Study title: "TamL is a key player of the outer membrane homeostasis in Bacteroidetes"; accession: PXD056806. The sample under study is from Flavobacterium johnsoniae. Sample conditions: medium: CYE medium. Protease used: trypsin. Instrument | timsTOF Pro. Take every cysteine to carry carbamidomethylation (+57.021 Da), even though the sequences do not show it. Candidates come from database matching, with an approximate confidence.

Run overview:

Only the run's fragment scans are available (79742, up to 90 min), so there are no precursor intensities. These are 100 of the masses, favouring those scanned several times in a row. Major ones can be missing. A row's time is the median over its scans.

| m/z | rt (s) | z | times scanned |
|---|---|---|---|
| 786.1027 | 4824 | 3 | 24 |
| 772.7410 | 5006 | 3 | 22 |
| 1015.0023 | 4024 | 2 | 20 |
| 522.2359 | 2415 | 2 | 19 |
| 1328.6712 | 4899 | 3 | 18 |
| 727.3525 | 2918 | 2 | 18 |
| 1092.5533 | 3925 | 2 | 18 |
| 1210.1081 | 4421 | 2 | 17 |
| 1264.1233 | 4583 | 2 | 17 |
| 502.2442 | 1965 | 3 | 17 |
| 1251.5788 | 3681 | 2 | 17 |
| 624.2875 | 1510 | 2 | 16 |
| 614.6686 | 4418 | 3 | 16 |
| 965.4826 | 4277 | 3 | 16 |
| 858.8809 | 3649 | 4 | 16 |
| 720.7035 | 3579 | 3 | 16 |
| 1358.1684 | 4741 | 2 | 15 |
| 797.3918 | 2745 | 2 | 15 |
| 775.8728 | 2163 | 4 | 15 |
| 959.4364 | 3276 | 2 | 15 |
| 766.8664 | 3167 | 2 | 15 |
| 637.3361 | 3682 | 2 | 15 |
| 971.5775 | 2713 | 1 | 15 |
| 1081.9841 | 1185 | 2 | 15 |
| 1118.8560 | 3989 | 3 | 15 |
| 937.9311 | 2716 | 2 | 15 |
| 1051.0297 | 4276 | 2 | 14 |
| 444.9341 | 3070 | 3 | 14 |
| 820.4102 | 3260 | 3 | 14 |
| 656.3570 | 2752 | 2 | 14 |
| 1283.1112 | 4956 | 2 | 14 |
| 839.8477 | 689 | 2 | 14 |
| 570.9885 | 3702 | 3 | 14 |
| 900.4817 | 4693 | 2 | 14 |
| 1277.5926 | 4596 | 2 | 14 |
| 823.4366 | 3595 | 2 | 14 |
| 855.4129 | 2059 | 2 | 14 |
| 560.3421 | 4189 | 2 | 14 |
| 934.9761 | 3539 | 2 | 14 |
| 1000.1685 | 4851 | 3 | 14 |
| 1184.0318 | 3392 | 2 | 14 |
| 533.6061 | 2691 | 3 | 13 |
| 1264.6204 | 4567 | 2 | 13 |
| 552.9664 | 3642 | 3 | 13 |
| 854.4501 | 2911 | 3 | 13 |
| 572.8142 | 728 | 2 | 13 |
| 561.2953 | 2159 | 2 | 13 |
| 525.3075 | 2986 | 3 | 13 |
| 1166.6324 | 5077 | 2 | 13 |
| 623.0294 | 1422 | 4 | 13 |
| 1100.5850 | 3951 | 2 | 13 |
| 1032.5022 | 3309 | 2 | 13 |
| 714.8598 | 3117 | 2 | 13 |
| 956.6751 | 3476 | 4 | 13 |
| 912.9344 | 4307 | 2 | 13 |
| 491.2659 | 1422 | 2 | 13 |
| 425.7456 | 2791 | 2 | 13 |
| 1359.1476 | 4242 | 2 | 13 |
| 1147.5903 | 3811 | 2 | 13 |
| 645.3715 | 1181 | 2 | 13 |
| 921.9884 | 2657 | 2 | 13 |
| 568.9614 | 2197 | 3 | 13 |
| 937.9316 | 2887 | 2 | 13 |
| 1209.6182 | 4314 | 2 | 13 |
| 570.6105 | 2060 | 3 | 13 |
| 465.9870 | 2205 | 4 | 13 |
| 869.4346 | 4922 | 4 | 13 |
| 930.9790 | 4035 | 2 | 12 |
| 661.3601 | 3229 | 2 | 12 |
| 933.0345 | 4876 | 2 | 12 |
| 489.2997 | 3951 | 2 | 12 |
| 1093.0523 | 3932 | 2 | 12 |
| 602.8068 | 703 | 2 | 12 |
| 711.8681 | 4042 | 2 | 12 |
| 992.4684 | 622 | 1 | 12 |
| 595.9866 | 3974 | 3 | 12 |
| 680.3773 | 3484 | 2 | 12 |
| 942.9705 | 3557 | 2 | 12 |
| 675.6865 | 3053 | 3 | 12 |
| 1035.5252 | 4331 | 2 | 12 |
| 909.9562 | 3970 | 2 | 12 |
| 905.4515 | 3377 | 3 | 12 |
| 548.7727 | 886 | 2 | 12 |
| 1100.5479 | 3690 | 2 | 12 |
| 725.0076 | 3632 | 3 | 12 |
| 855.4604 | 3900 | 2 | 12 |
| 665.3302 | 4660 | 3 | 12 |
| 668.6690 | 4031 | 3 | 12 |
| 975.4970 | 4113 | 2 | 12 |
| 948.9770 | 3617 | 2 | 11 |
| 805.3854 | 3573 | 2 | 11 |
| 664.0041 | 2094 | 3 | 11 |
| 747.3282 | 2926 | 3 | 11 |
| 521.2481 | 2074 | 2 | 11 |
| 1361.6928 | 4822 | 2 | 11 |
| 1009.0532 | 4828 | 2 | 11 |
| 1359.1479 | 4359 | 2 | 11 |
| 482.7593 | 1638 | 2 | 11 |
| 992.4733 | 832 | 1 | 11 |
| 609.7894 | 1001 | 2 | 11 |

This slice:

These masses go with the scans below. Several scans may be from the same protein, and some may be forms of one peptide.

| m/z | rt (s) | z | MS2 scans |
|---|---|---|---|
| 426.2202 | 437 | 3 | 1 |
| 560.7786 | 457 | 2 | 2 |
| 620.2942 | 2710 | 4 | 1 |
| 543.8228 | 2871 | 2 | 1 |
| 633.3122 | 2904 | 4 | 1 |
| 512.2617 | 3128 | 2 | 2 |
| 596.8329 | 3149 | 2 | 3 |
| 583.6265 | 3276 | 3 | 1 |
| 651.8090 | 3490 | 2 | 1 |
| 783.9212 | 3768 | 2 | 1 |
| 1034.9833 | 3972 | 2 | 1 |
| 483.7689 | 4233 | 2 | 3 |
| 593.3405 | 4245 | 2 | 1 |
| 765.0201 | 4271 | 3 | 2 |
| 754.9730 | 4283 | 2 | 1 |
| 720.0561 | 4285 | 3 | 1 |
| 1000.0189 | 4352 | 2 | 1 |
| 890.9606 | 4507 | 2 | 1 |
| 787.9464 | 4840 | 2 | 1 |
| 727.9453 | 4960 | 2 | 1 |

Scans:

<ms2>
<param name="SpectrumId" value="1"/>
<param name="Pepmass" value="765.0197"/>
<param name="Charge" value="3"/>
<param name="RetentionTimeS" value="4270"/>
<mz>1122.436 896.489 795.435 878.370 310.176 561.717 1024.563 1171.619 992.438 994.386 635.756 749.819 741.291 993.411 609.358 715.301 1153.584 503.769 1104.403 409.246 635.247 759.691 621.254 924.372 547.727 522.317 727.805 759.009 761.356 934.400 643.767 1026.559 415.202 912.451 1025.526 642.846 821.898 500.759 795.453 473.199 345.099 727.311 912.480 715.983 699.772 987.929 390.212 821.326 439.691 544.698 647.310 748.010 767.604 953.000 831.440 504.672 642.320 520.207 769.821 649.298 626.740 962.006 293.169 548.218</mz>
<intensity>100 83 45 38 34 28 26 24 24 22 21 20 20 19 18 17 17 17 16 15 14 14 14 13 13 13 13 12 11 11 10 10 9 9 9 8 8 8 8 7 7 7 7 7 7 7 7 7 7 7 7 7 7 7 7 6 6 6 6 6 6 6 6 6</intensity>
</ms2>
Peak identities: 310.18 y2+, 409.25 y3+, 609.36 y5+, 795.44 y6+, 896.49 y7+, 1024.56 y8+, 1171.62 y9+, 345.10 b3+, 473.20 b4+, 715.30 b6+, 878.37 b7+, 439.69 b7++, 1122.44 b9+, 561.72 b9++, 635.25 b10++, 749.82 b12++, 992.44 b16++, 503.77 y8-H2O++, 1153.58 y9-H2O+, 642.32 y10-NH3++, 1104.40 b9-H2O+, 626.74 b10-NH3++, 741.29 b12-NH3++, 934.40 b15-NH3++, 759.01 p-H2O+++, 520.21 internal DEFQ
Best hit: DNDKQNYDEFQTWSIVYK
Confidence: firm

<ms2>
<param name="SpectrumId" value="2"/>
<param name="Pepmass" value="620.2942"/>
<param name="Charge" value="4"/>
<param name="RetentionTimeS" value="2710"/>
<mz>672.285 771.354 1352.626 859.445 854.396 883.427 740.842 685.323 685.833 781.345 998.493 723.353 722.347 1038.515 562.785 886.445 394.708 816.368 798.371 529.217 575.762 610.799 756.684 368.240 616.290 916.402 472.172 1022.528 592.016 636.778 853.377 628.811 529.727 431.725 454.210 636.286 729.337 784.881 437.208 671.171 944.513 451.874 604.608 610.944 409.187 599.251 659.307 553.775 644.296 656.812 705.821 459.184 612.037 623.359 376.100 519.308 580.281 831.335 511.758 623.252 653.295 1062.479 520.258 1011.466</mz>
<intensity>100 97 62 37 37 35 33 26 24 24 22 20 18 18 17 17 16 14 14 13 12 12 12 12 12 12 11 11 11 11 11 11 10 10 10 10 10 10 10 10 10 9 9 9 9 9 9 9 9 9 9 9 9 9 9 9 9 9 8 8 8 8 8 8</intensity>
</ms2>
Peak identities: 672.29 y5+, 771.35 y6+, 998.49 y8+, 437.21 b4+, 394.71 b7++, 859.45 b8+, 511.76 b9++, 1352.63 b12+, 740.84 b13++, 854.40 b15++, 520.26 b5-H2O+, 610.80 b11-NH3++, 459.18 internal TNDQ
Best hit: GHLETIHAYTNDQNLVDNMHR
Confidence: good

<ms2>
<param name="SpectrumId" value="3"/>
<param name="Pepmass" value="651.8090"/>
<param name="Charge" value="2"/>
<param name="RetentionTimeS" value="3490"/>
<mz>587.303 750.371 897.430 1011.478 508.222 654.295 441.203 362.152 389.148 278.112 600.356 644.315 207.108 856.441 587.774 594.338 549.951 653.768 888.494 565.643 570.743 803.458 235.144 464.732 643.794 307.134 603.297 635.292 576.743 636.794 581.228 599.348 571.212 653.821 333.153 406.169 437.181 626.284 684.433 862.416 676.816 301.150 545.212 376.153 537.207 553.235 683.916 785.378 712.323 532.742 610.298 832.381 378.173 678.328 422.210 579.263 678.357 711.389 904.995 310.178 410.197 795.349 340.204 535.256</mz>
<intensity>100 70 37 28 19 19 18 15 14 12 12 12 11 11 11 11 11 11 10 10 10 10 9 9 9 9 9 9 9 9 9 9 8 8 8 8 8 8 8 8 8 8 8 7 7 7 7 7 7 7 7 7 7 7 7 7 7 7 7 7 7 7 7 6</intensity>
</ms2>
Peak identities: 587.30 y5+, 750.37 y6+, 897.43 y7+, 1011.48 y8+, 587.77 y9++, 406.17 b4+, 553.24 b5+, 579.26 y9-NH3++, 389.15 b4-NH3+, 795.35 b7-H2O+, 376.15 internal YPD
Best hit: AGYNFYPDLDK
Confidence: good

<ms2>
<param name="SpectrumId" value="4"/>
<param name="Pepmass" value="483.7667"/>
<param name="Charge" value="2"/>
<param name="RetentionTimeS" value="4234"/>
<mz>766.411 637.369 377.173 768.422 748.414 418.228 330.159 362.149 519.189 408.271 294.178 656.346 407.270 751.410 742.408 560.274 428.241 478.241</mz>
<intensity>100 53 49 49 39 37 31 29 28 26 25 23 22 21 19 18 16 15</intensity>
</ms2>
Peak identities: 294.18 y2+, 407.27 y3+, 637.37 y5+, 766.41 y6+, 330.16 b3+, 560.27 b5+, 748.41 y6-H2O+
Best hit: SIEMVLFK
Confidence: good

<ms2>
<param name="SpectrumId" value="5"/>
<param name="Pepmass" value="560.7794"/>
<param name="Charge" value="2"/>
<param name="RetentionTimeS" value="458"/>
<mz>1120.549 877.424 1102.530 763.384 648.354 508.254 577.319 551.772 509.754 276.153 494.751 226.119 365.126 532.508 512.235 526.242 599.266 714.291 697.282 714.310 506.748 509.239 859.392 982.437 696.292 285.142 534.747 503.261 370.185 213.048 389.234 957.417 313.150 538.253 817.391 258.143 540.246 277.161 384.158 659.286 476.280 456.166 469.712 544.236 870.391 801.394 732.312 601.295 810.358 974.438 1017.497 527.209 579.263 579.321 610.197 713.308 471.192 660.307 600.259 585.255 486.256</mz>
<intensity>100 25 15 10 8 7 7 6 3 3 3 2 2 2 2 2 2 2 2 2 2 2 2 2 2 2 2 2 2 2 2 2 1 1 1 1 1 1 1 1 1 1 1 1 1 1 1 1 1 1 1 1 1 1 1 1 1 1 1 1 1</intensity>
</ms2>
Peak identities: 276.15 y2+, 389.23 y3+, 476.28 y4+, 577.32 y5+, 648.35 y6+, 763.38 y7+, 877.42 y8+, 503.26 y9++, 544.24 b5+, 732.31 b7+, 974.44 b9+, 258.14 y2-H2O+, 494.75 y9-NH3++, 226.12 b2-H2O+, 456.17 b4-NH3+, 527.21 b5-NH3+, 714.31 b7-H2O+, 957.42 b9-NH3+, 551.77 p-H2O++, 1120.55 p+
Best hit: DKNDATSLEK
Confidence: firm

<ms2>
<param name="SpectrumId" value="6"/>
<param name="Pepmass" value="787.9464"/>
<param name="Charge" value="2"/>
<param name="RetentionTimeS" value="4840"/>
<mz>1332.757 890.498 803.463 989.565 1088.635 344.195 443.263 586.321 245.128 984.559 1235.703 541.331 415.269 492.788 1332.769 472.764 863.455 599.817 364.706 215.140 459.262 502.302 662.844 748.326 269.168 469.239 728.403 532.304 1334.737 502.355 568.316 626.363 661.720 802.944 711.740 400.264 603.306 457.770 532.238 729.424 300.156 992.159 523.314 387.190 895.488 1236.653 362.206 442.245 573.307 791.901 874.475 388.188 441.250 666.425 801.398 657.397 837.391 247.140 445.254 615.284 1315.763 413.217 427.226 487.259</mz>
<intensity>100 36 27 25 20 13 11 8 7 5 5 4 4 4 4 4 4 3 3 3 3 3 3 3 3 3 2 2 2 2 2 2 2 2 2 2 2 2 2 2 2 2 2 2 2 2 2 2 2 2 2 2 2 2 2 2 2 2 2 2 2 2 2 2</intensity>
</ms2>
Peak identities: 803.46 y7+, 890.50 y8+, 989.57 y9+, 1088.64 y10+, 1235.70 y11+, 1332.76 y12+, 487.26 b4+, 586.32 b5+, 541.33 y5-H2O+, 568.32 b5-H2O+, 215.14 a2+, 459.26 a4+, 245.13 internal PF, 300.16 internal VAE, 344.20 internal PFV, 443.26 internal PFVV
Best hit: EIPFVVSPFVAEIK
Confidence: good

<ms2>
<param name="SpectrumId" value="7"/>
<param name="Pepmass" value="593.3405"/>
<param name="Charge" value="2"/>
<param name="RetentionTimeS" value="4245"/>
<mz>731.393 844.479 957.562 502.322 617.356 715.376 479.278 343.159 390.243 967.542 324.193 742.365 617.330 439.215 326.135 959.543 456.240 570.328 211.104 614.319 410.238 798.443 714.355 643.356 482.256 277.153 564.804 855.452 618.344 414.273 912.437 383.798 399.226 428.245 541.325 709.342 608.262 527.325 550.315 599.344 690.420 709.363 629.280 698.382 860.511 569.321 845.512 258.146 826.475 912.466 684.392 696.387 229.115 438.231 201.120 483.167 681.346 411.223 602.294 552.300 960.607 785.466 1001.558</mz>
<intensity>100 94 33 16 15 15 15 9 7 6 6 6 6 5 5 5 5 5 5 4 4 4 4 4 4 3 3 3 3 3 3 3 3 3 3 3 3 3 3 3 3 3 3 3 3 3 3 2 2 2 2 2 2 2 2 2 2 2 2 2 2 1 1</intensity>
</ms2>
Peak identities: 502.32 y4+, 617.36 y5+, 731.39 y6+, 844.48 y7+, 957.56 y8+, 479.28 y8++, 229.12 b2+, 569.32 b5+, 258.15 y2-H2O+, 599.34 y5-H2O+, 714.36 y6-NH3+, 826.48 y7-H2O+, 211.10 b2-H2O+, 324.19 b3-H2O+, 552.30 b5-NH3+, 201.12 a2+, 343.16 internal LND
Best hit: EVILNDLLEK
Confidence: firm

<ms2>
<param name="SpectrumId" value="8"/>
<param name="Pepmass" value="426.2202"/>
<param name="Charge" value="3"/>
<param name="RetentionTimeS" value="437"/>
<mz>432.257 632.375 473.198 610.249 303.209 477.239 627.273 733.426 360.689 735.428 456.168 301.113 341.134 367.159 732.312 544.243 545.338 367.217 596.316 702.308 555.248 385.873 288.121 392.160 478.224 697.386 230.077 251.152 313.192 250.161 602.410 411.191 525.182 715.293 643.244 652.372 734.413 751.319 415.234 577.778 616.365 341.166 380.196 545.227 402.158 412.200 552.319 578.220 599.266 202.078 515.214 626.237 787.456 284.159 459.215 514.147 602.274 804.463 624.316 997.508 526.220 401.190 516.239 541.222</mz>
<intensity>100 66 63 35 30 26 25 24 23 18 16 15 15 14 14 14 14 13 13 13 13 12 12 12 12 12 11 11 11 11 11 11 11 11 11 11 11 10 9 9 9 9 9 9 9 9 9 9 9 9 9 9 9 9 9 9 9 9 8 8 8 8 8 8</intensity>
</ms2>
Compared with scan 5, the neutral mass is about 156.09 Da heavier. Recurring here: that scan's b5+ and b7+. Shifted by that mass: that scan's y2+ to 432.26 (y3+ here), y3+ to 545.34 (y4+ here), y4+ to 632.38 (y5+ here), y5+ to 733.43 (y6+ here), y6+ to 804.46 (y7+ here).
Peak identities: 303.21 y2+, 432.26 y3+, 545.34 y4+, 632.38 y5+, 733.43 y6+, 367.22 y6++, 804.46 y7+, 473.20 b4+, 544.24 b5+, 732.31 b7+, 415.23 y3-NH3+, 456.17 b4-NH3+, 526.22 b5-H2O+, 627.27 b6-H2O+, 715.29 b7-NH3+, 516.24 a5+, 230.08 internal ND, 288.12 internal DAT, 301.11 internal NDA
Best hit: DKNDATSLEKR
Confidence: firm

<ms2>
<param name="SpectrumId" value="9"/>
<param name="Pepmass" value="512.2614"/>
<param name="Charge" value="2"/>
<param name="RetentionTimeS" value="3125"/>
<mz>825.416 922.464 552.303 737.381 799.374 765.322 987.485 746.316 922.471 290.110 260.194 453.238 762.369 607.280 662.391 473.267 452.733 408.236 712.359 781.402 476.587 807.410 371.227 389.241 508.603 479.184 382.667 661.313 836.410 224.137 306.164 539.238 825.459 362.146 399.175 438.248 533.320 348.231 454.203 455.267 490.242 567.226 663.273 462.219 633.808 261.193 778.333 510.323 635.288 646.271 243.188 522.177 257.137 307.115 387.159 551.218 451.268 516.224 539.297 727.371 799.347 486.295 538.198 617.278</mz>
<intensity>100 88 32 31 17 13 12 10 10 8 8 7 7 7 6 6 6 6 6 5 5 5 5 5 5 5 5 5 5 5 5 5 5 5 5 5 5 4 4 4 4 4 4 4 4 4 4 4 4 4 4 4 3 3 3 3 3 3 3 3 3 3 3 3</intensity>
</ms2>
Peak identities: 260.19 y2+, 389.24 y3+, 552.30 y4+, 825.42 y6+, 922.46 y7+, 635.29 b5+, 371.23 y3-H2O+, 807.41 y6-H2O+, 452.73 y7-H2O++, 454.20 b4-H2O+, 617.28 b5-H2O+, 746.32 b6-H2O+
Best hit: TPSWYELK
Confidence: firm

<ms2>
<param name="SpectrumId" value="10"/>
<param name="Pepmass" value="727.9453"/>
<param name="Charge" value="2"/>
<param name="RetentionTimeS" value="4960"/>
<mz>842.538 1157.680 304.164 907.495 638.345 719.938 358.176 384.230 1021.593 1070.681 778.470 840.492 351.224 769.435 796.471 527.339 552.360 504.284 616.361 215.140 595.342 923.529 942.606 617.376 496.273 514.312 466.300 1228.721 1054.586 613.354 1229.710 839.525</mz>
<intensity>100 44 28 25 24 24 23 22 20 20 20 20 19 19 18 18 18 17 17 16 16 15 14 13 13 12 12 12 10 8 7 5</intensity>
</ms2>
Peak identities: 616.36 y5+, 842.54 y7+, 1157.68 y10+, 1228.72 y11+, 613.35 b6+, 839.53 b8+, 496.27 b5-H2O+, 595.34 b6-H2O+
Best hit: LLASEVLINLIEK
Confidence: good

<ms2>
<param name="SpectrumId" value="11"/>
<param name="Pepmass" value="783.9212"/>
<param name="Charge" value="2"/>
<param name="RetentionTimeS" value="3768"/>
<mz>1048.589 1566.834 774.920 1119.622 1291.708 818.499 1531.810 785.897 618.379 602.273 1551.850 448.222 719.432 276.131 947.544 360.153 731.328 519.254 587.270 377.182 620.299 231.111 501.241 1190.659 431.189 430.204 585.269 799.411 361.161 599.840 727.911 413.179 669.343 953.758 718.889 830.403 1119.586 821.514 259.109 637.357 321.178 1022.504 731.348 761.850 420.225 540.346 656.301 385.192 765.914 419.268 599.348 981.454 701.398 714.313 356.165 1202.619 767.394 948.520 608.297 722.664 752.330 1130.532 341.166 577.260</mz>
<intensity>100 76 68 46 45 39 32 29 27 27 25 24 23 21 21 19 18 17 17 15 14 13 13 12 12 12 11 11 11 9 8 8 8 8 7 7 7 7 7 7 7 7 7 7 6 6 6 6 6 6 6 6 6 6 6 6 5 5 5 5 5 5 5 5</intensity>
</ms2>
Peak identities: 618.38 y6+, 719.43 y7+, 818.50 y8+, 947.54 y9+, 1048.59 y10+, 1119.62 y11+, 1190.66 y12+, 1291.71 y13+, 276.13 b2+, 377.18 b3+, 448.22 b4+, 519.25 b5+, 620.30 b6+, 637.36 y13-H2O++, 259.11 b2-NH3+, 360.15 b3-NH3+, 430.20 b4-H2O+, 431.19 b4-NH3+, 501.24 b5-H2O+, 731.33 b7-H2O+, 830.40 b8-H2O+, 1202.62 b12-H2O+, 420.23 a4+, 774.92 p-H2O++, 1566.83 p+
Best hit: QFTAATEVTSLAVTK
Confidence: firm

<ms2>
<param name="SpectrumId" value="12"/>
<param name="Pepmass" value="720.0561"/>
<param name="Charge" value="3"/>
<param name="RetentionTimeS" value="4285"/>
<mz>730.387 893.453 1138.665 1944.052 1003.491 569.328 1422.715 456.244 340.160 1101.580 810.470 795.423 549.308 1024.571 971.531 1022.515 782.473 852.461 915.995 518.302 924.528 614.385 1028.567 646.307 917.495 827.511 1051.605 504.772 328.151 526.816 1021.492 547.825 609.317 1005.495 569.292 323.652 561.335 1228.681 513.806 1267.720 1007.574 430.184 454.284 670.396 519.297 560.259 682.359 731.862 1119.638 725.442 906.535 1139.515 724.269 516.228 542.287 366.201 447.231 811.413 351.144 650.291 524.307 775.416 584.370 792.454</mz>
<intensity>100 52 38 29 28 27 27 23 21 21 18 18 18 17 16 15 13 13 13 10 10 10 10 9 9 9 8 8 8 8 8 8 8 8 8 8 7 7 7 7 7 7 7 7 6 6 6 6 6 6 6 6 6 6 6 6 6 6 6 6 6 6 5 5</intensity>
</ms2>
Peak identities: 730.39 y6+, 893.45 y7+, 447.23 y7++, 1021.49 y8+, 795.42 y13++, 916.00 y15++, 1944.05 y16+, 456.24 b4+, 569.33 b5+, 1024.57 b9+, 609.32 y10-H2O++, 1119.64 b10-H2O+, 328.15 internal PET, 340.16 internal PQN, 569.29 internal PETLQ
Best hit: DVLQLKPETLQYPQNFPK
Confidence: good

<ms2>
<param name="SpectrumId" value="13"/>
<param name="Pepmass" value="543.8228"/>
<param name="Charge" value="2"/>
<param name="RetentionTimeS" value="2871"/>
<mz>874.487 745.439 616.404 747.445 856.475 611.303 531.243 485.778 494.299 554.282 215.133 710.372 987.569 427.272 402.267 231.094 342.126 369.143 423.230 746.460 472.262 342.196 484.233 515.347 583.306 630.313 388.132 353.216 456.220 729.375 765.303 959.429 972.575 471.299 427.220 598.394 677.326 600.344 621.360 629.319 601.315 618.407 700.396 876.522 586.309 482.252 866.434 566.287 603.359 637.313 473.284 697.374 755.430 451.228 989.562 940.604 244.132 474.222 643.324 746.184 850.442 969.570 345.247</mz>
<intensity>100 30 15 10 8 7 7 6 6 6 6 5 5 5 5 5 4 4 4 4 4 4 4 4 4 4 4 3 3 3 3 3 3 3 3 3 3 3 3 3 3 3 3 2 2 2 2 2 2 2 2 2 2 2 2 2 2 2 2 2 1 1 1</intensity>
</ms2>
Peak identities: 345.25 y3+, 402.27 y4+, 515.35 y5+, 616.40 y6+, 745.44 y7+, 874.49 y8+, 987.57 y9+, 494.30 y9++, 342.20 b3+, 598.39 y6-H2O+, 856.48 y8-H2O+, 969.57 y9-H2O+, 485.78 y9-NH3++, 554.28 b5-H2O+, 231.09 internal ET
Best hit: VIEETLGVVK
Confidence: firm

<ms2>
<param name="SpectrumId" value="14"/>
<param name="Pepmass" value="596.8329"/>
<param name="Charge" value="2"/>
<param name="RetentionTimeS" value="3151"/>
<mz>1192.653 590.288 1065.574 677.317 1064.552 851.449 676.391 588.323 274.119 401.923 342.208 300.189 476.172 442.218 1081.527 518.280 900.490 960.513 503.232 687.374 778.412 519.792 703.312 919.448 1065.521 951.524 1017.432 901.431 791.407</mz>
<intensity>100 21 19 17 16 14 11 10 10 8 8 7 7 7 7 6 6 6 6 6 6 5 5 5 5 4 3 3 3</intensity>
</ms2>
Peak identities: 518.28 y4+, 851.45 y7+, 1064.55 y9+, 342.21 b3+, 900.49 b8-NH3+, 588.32 p-NH3++, 1192.65 p+
Best hit: KNVFSVLEEK
Confidence: good

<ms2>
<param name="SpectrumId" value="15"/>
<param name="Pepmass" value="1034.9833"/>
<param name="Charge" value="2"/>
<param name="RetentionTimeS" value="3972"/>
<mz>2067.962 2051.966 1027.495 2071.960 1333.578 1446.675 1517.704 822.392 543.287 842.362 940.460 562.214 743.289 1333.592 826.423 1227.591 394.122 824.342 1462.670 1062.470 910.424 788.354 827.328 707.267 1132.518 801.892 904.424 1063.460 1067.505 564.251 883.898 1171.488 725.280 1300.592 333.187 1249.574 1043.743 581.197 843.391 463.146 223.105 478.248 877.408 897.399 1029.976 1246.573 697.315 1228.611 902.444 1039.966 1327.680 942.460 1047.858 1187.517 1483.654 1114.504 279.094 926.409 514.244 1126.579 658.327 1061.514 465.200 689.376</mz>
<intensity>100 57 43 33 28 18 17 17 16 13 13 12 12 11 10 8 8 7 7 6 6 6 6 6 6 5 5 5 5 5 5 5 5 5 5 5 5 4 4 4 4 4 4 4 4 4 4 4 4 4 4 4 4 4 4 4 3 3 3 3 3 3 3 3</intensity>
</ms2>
Peak identities: 543.29 y5+, 826.42 y7+, 940.46 y8+, 1027.50 y9+, 514.24 y9++, 1126.58 y10+, 1227.59 y11+, 279.09 b2+, 394.12 b3+, 743.29 b6+, 842.36 b7+, 725.28 b6-H2O+, 824.34 b7-H2O+, 465.20 internal DYSV
Best hit: YDDYSVVTVSNPWPNANK
Confidence: firm

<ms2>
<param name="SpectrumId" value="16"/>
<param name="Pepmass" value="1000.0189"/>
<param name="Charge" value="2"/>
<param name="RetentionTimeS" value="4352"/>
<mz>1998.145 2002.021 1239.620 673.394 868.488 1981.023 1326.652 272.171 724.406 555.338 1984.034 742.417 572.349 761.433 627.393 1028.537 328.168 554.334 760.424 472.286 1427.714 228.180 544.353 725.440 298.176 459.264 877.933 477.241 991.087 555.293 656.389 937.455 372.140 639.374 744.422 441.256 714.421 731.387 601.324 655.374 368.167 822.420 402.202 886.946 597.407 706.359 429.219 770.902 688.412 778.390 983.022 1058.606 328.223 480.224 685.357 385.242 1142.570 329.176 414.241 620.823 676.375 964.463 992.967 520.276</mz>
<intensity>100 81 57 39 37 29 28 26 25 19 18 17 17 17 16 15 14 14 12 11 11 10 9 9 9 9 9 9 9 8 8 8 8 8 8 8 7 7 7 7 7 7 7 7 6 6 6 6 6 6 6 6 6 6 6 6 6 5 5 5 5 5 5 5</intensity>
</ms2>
Peak identities: 272.17 y2+, 472.29 y4+, 601.32 y5+, 868.49 y8+, 1028.54 y9+, 1142.57 y10+, 1239.62 y11+, 1326.65 y12+, 1427.71 y13+, 770.90 y14++, 886.95 y16++, 459.26 b4+, 572.35 b5+, 673.39 b6+, 760.42 b7+, 877.93 y16-H2O++, 441.26 b4-H2O+, 554.33 b5-H2O+, 655.37 b6-H2O+, 742.42 b7-H2O+, 544.35 a5+, 298.18 internal SLP
Best hit: ILMTLTSPNCPVAESLPR
Confidence: firm

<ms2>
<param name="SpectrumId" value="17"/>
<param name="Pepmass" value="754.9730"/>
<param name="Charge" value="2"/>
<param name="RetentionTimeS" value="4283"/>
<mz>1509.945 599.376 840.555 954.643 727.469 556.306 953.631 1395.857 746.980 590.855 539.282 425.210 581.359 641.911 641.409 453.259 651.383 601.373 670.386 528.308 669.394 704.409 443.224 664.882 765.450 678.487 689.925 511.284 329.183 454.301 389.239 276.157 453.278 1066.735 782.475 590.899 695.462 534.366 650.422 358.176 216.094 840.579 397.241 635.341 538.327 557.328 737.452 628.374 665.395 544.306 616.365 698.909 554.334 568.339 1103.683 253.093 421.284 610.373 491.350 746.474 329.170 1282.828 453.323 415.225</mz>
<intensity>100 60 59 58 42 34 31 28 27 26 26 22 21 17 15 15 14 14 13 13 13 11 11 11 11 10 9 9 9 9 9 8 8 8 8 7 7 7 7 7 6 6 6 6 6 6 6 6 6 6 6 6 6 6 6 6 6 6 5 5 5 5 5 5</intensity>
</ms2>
Peak identities: 276.16 y2+, 389.24 y3+, 599.38 y5+, 727.47 y6+, 840.56 y7+, 953.63 y8+, 1066.74 y9+, 641.41 y11++, 1395.86 y12+, 329.18 b3+, 443.22 b4+, 556.31 b5+, 669.39 b6+, 782.48 b7+, 581.36 y5-H2O+, 689.93 y12-NH3++, 425.21 b4-H2O+, 539.28 b5-NH3+, 651.38 b6-H2O+, 765.45 b7-NH3+, 1103.68 b10-NH3+, 454.30 internal NLLI, 641.91 y11++ isotope
Best hit: INTNLLIKPLLEK
Confidence: firm

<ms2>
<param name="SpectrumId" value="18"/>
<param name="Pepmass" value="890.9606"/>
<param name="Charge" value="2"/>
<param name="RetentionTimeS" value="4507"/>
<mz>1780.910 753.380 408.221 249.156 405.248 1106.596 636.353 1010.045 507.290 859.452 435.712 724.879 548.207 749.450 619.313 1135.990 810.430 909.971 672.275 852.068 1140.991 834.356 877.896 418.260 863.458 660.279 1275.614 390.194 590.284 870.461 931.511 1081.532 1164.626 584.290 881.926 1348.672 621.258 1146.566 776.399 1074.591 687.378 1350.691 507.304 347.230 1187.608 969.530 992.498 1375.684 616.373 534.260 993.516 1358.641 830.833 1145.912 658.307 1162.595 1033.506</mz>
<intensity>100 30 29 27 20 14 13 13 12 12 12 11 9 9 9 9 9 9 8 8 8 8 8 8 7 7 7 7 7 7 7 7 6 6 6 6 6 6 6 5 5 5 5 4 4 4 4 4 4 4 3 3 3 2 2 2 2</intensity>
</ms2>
Peak identities: 408.22 y3+, 507.29 y4+, 863.46 y7+, 992.50 y8+, 1162.60 y10+, 1348.67 y12+, 619.31 b6+, 1146.57 b11+, 658.31 b7-H2O+, 249.16 a2+, 1780.91 p+
Best hit: YIGVGEGIEDLQVFNK
Confidence: good

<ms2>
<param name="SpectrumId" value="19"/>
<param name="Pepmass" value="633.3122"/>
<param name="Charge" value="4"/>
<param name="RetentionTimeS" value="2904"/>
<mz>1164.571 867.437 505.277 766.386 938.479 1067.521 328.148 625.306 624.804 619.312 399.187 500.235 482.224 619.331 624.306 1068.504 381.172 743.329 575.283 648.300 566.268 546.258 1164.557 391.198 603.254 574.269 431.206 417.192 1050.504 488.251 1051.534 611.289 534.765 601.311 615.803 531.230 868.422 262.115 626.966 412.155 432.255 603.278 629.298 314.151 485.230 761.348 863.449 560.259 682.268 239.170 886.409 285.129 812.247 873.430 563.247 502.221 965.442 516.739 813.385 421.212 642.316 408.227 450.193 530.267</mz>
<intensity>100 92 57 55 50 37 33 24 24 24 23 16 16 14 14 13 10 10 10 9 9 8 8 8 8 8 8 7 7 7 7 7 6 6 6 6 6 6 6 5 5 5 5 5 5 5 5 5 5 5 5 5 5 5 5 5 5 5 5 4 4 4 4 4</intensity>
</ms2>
Peak identities: 611.29 y5+, 868.42 y7+, 485.23 y8++, 624.31 y16+++, 1050.50 y18++, 546.26 b5+, 761.35 b7+, 450.19 y3-NH3+, 743.33 b7-H2O+
Best hit: FVSPDNTQFISDIPTEKGSYER
Confidence: good

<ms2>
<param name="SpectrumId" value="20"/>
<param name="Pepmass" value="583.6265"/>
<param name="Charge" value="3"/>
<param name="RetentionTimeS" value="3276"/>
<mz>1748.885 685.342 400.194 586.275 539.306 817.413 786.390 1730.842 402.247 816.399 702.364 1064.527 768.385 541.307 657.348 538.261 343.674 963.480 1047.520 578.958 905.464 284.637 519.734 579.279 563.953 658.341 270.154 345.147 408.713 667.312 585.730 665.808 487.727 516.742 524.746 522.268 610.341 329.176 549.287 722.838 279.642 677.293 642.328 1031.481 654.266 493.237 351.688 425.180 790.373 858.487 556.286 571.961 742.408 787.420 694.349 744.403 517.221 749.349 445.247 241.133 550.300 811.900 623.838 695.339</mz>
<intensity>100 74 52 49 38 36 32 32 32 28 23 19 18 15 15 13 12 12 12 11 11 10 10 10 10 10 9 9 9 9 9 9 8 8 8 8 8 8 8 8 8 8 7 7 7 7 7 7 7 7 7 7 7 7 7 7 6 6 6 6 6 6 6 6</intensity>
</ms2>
Peak identities: 402.25 y3+, 539.31 y4+, 270.15 y4++, 702.36 y5+, 351.69 y5++, 408.71 y6++, 963.48 y7+, 1064.53 y8+, 400.19 b3+, 586.28 b4+, 685.34 b5+, 786.39 b6+, 284.64 b4-H2O++, 768.39 b6-H2O+, 665.81 b10-NH3++, 657.35 a5+, 425.18 internal FNY
Best hit: RQDWVTFNYHNLR
Confidence: firm

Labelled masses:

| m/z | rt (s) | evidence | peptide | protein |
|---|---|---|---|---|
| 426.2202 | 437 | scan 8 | DKNDATSLEKR | Glyceraldehyde-3-phosphate dehydrogenase (A0A1M5JR67) |
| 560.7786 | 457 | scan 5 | DKNDATSLEK | Glyceraldehyde-3-phosphate dehydrogenase (A0A1M5JR67) |
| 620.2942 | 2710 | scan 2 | GHLETIHAYTNDQNLVDNMHR | Glyceraldehyde-3-phosphate dehydrogenase (A0A1M5JR67) |
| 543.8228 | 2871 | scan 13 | VIEETLGVVK | Glyceraldehyde-3-phosphate dehydrogenase (A0A1M5JR67) |
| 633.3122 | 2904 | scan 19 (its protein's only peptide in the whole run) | FVSPDNTQFISDIPTEKGSYER | TonB-dependent receptor plug domain-containing protein (A0A1J7CVL4) (rests on one peptide) |
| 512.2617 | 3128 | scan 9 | TPSWYELK | WGR domain protein (A5FAP3) |
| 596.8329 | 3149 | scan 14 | KNVFSVLEEK | 3-deoxy-D-manno-octulosonic acid transferase (A5FJ66) |
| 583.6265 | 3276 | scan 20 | RQDWVTFNYHNLR | WGR domain protein (A5FAP3) |
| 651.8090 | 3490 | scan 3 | AGYNFYPDLDK | PKD domain-containing protein (A5FKG3) |
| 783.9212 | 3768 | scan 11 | QFTAATEVTSLAVTK | ftsY |
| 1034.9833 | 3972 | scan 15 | YDDYSVVTVSNPWPNANK | Iron complex transport system substrate-binding protein (A0A1M5KHX9) |
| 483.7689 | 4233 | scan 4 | SIEMVLFK | Glyceraldehyde-3-phosphate dehydrogenase (A0A1M5JR67) |
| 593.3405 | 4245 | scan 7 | EVILNDLLEK | Uncharacterized protein (A5FFS7) |
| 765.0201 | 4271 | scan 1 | DNDKQNYDEFQTWSIVYK | WGR domain protein (A5FAP3) |
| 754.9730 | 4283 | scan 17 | INTNLLIKPLLEK | WGR domain protein (A5FAP3) |
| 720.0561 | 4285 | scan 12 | DVLQLKPETLQYPQNFPK | DUF4290 domain-containing protein (A0A1M5KLC8) |
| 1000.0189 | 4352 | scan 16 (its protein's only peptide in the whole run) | ILMTLTSPNCPVAESLPR | FeS assembly SUF system protein (A0A1M6Q653) (rests on one peptide) |
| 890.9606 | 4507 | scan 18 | YIGVGEGIEDLQVFNK | ftsY |
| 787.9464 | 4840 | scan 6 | EIPFVVSPFVAEIK | WGR domain protein (A5FAP3) |
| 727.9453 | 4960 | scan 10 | LLASEVLINLIEK | WGR domain protein (A5FAP3) |

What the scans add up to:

- Scans 1, 6, 9, 10, 17 and 20: 6 peptides of WGR domain protein (Fjoh_4733, A5FAP3). These scans cover residues 218-230, 296-313, 616-628, 767-780, 799-806 and 909-921 of its 1030 residues.
- Scans 2, 4, 5, 8 and 13: 5 peptides of Glyceraldehyde-3-phosphate dehydrogenase (SAMN05444388_102659, A0A1M5JR67). These scans cover residues 36-43, 167-177 and 303-333 of its 482 residues.
- Scans 11 and 18: 2 peptides of Signal recognition particle receptor FtsY (ftsY, A0A1M6WQJ9). These scans cover residues 256-270 and 293-308 of its 317 residues.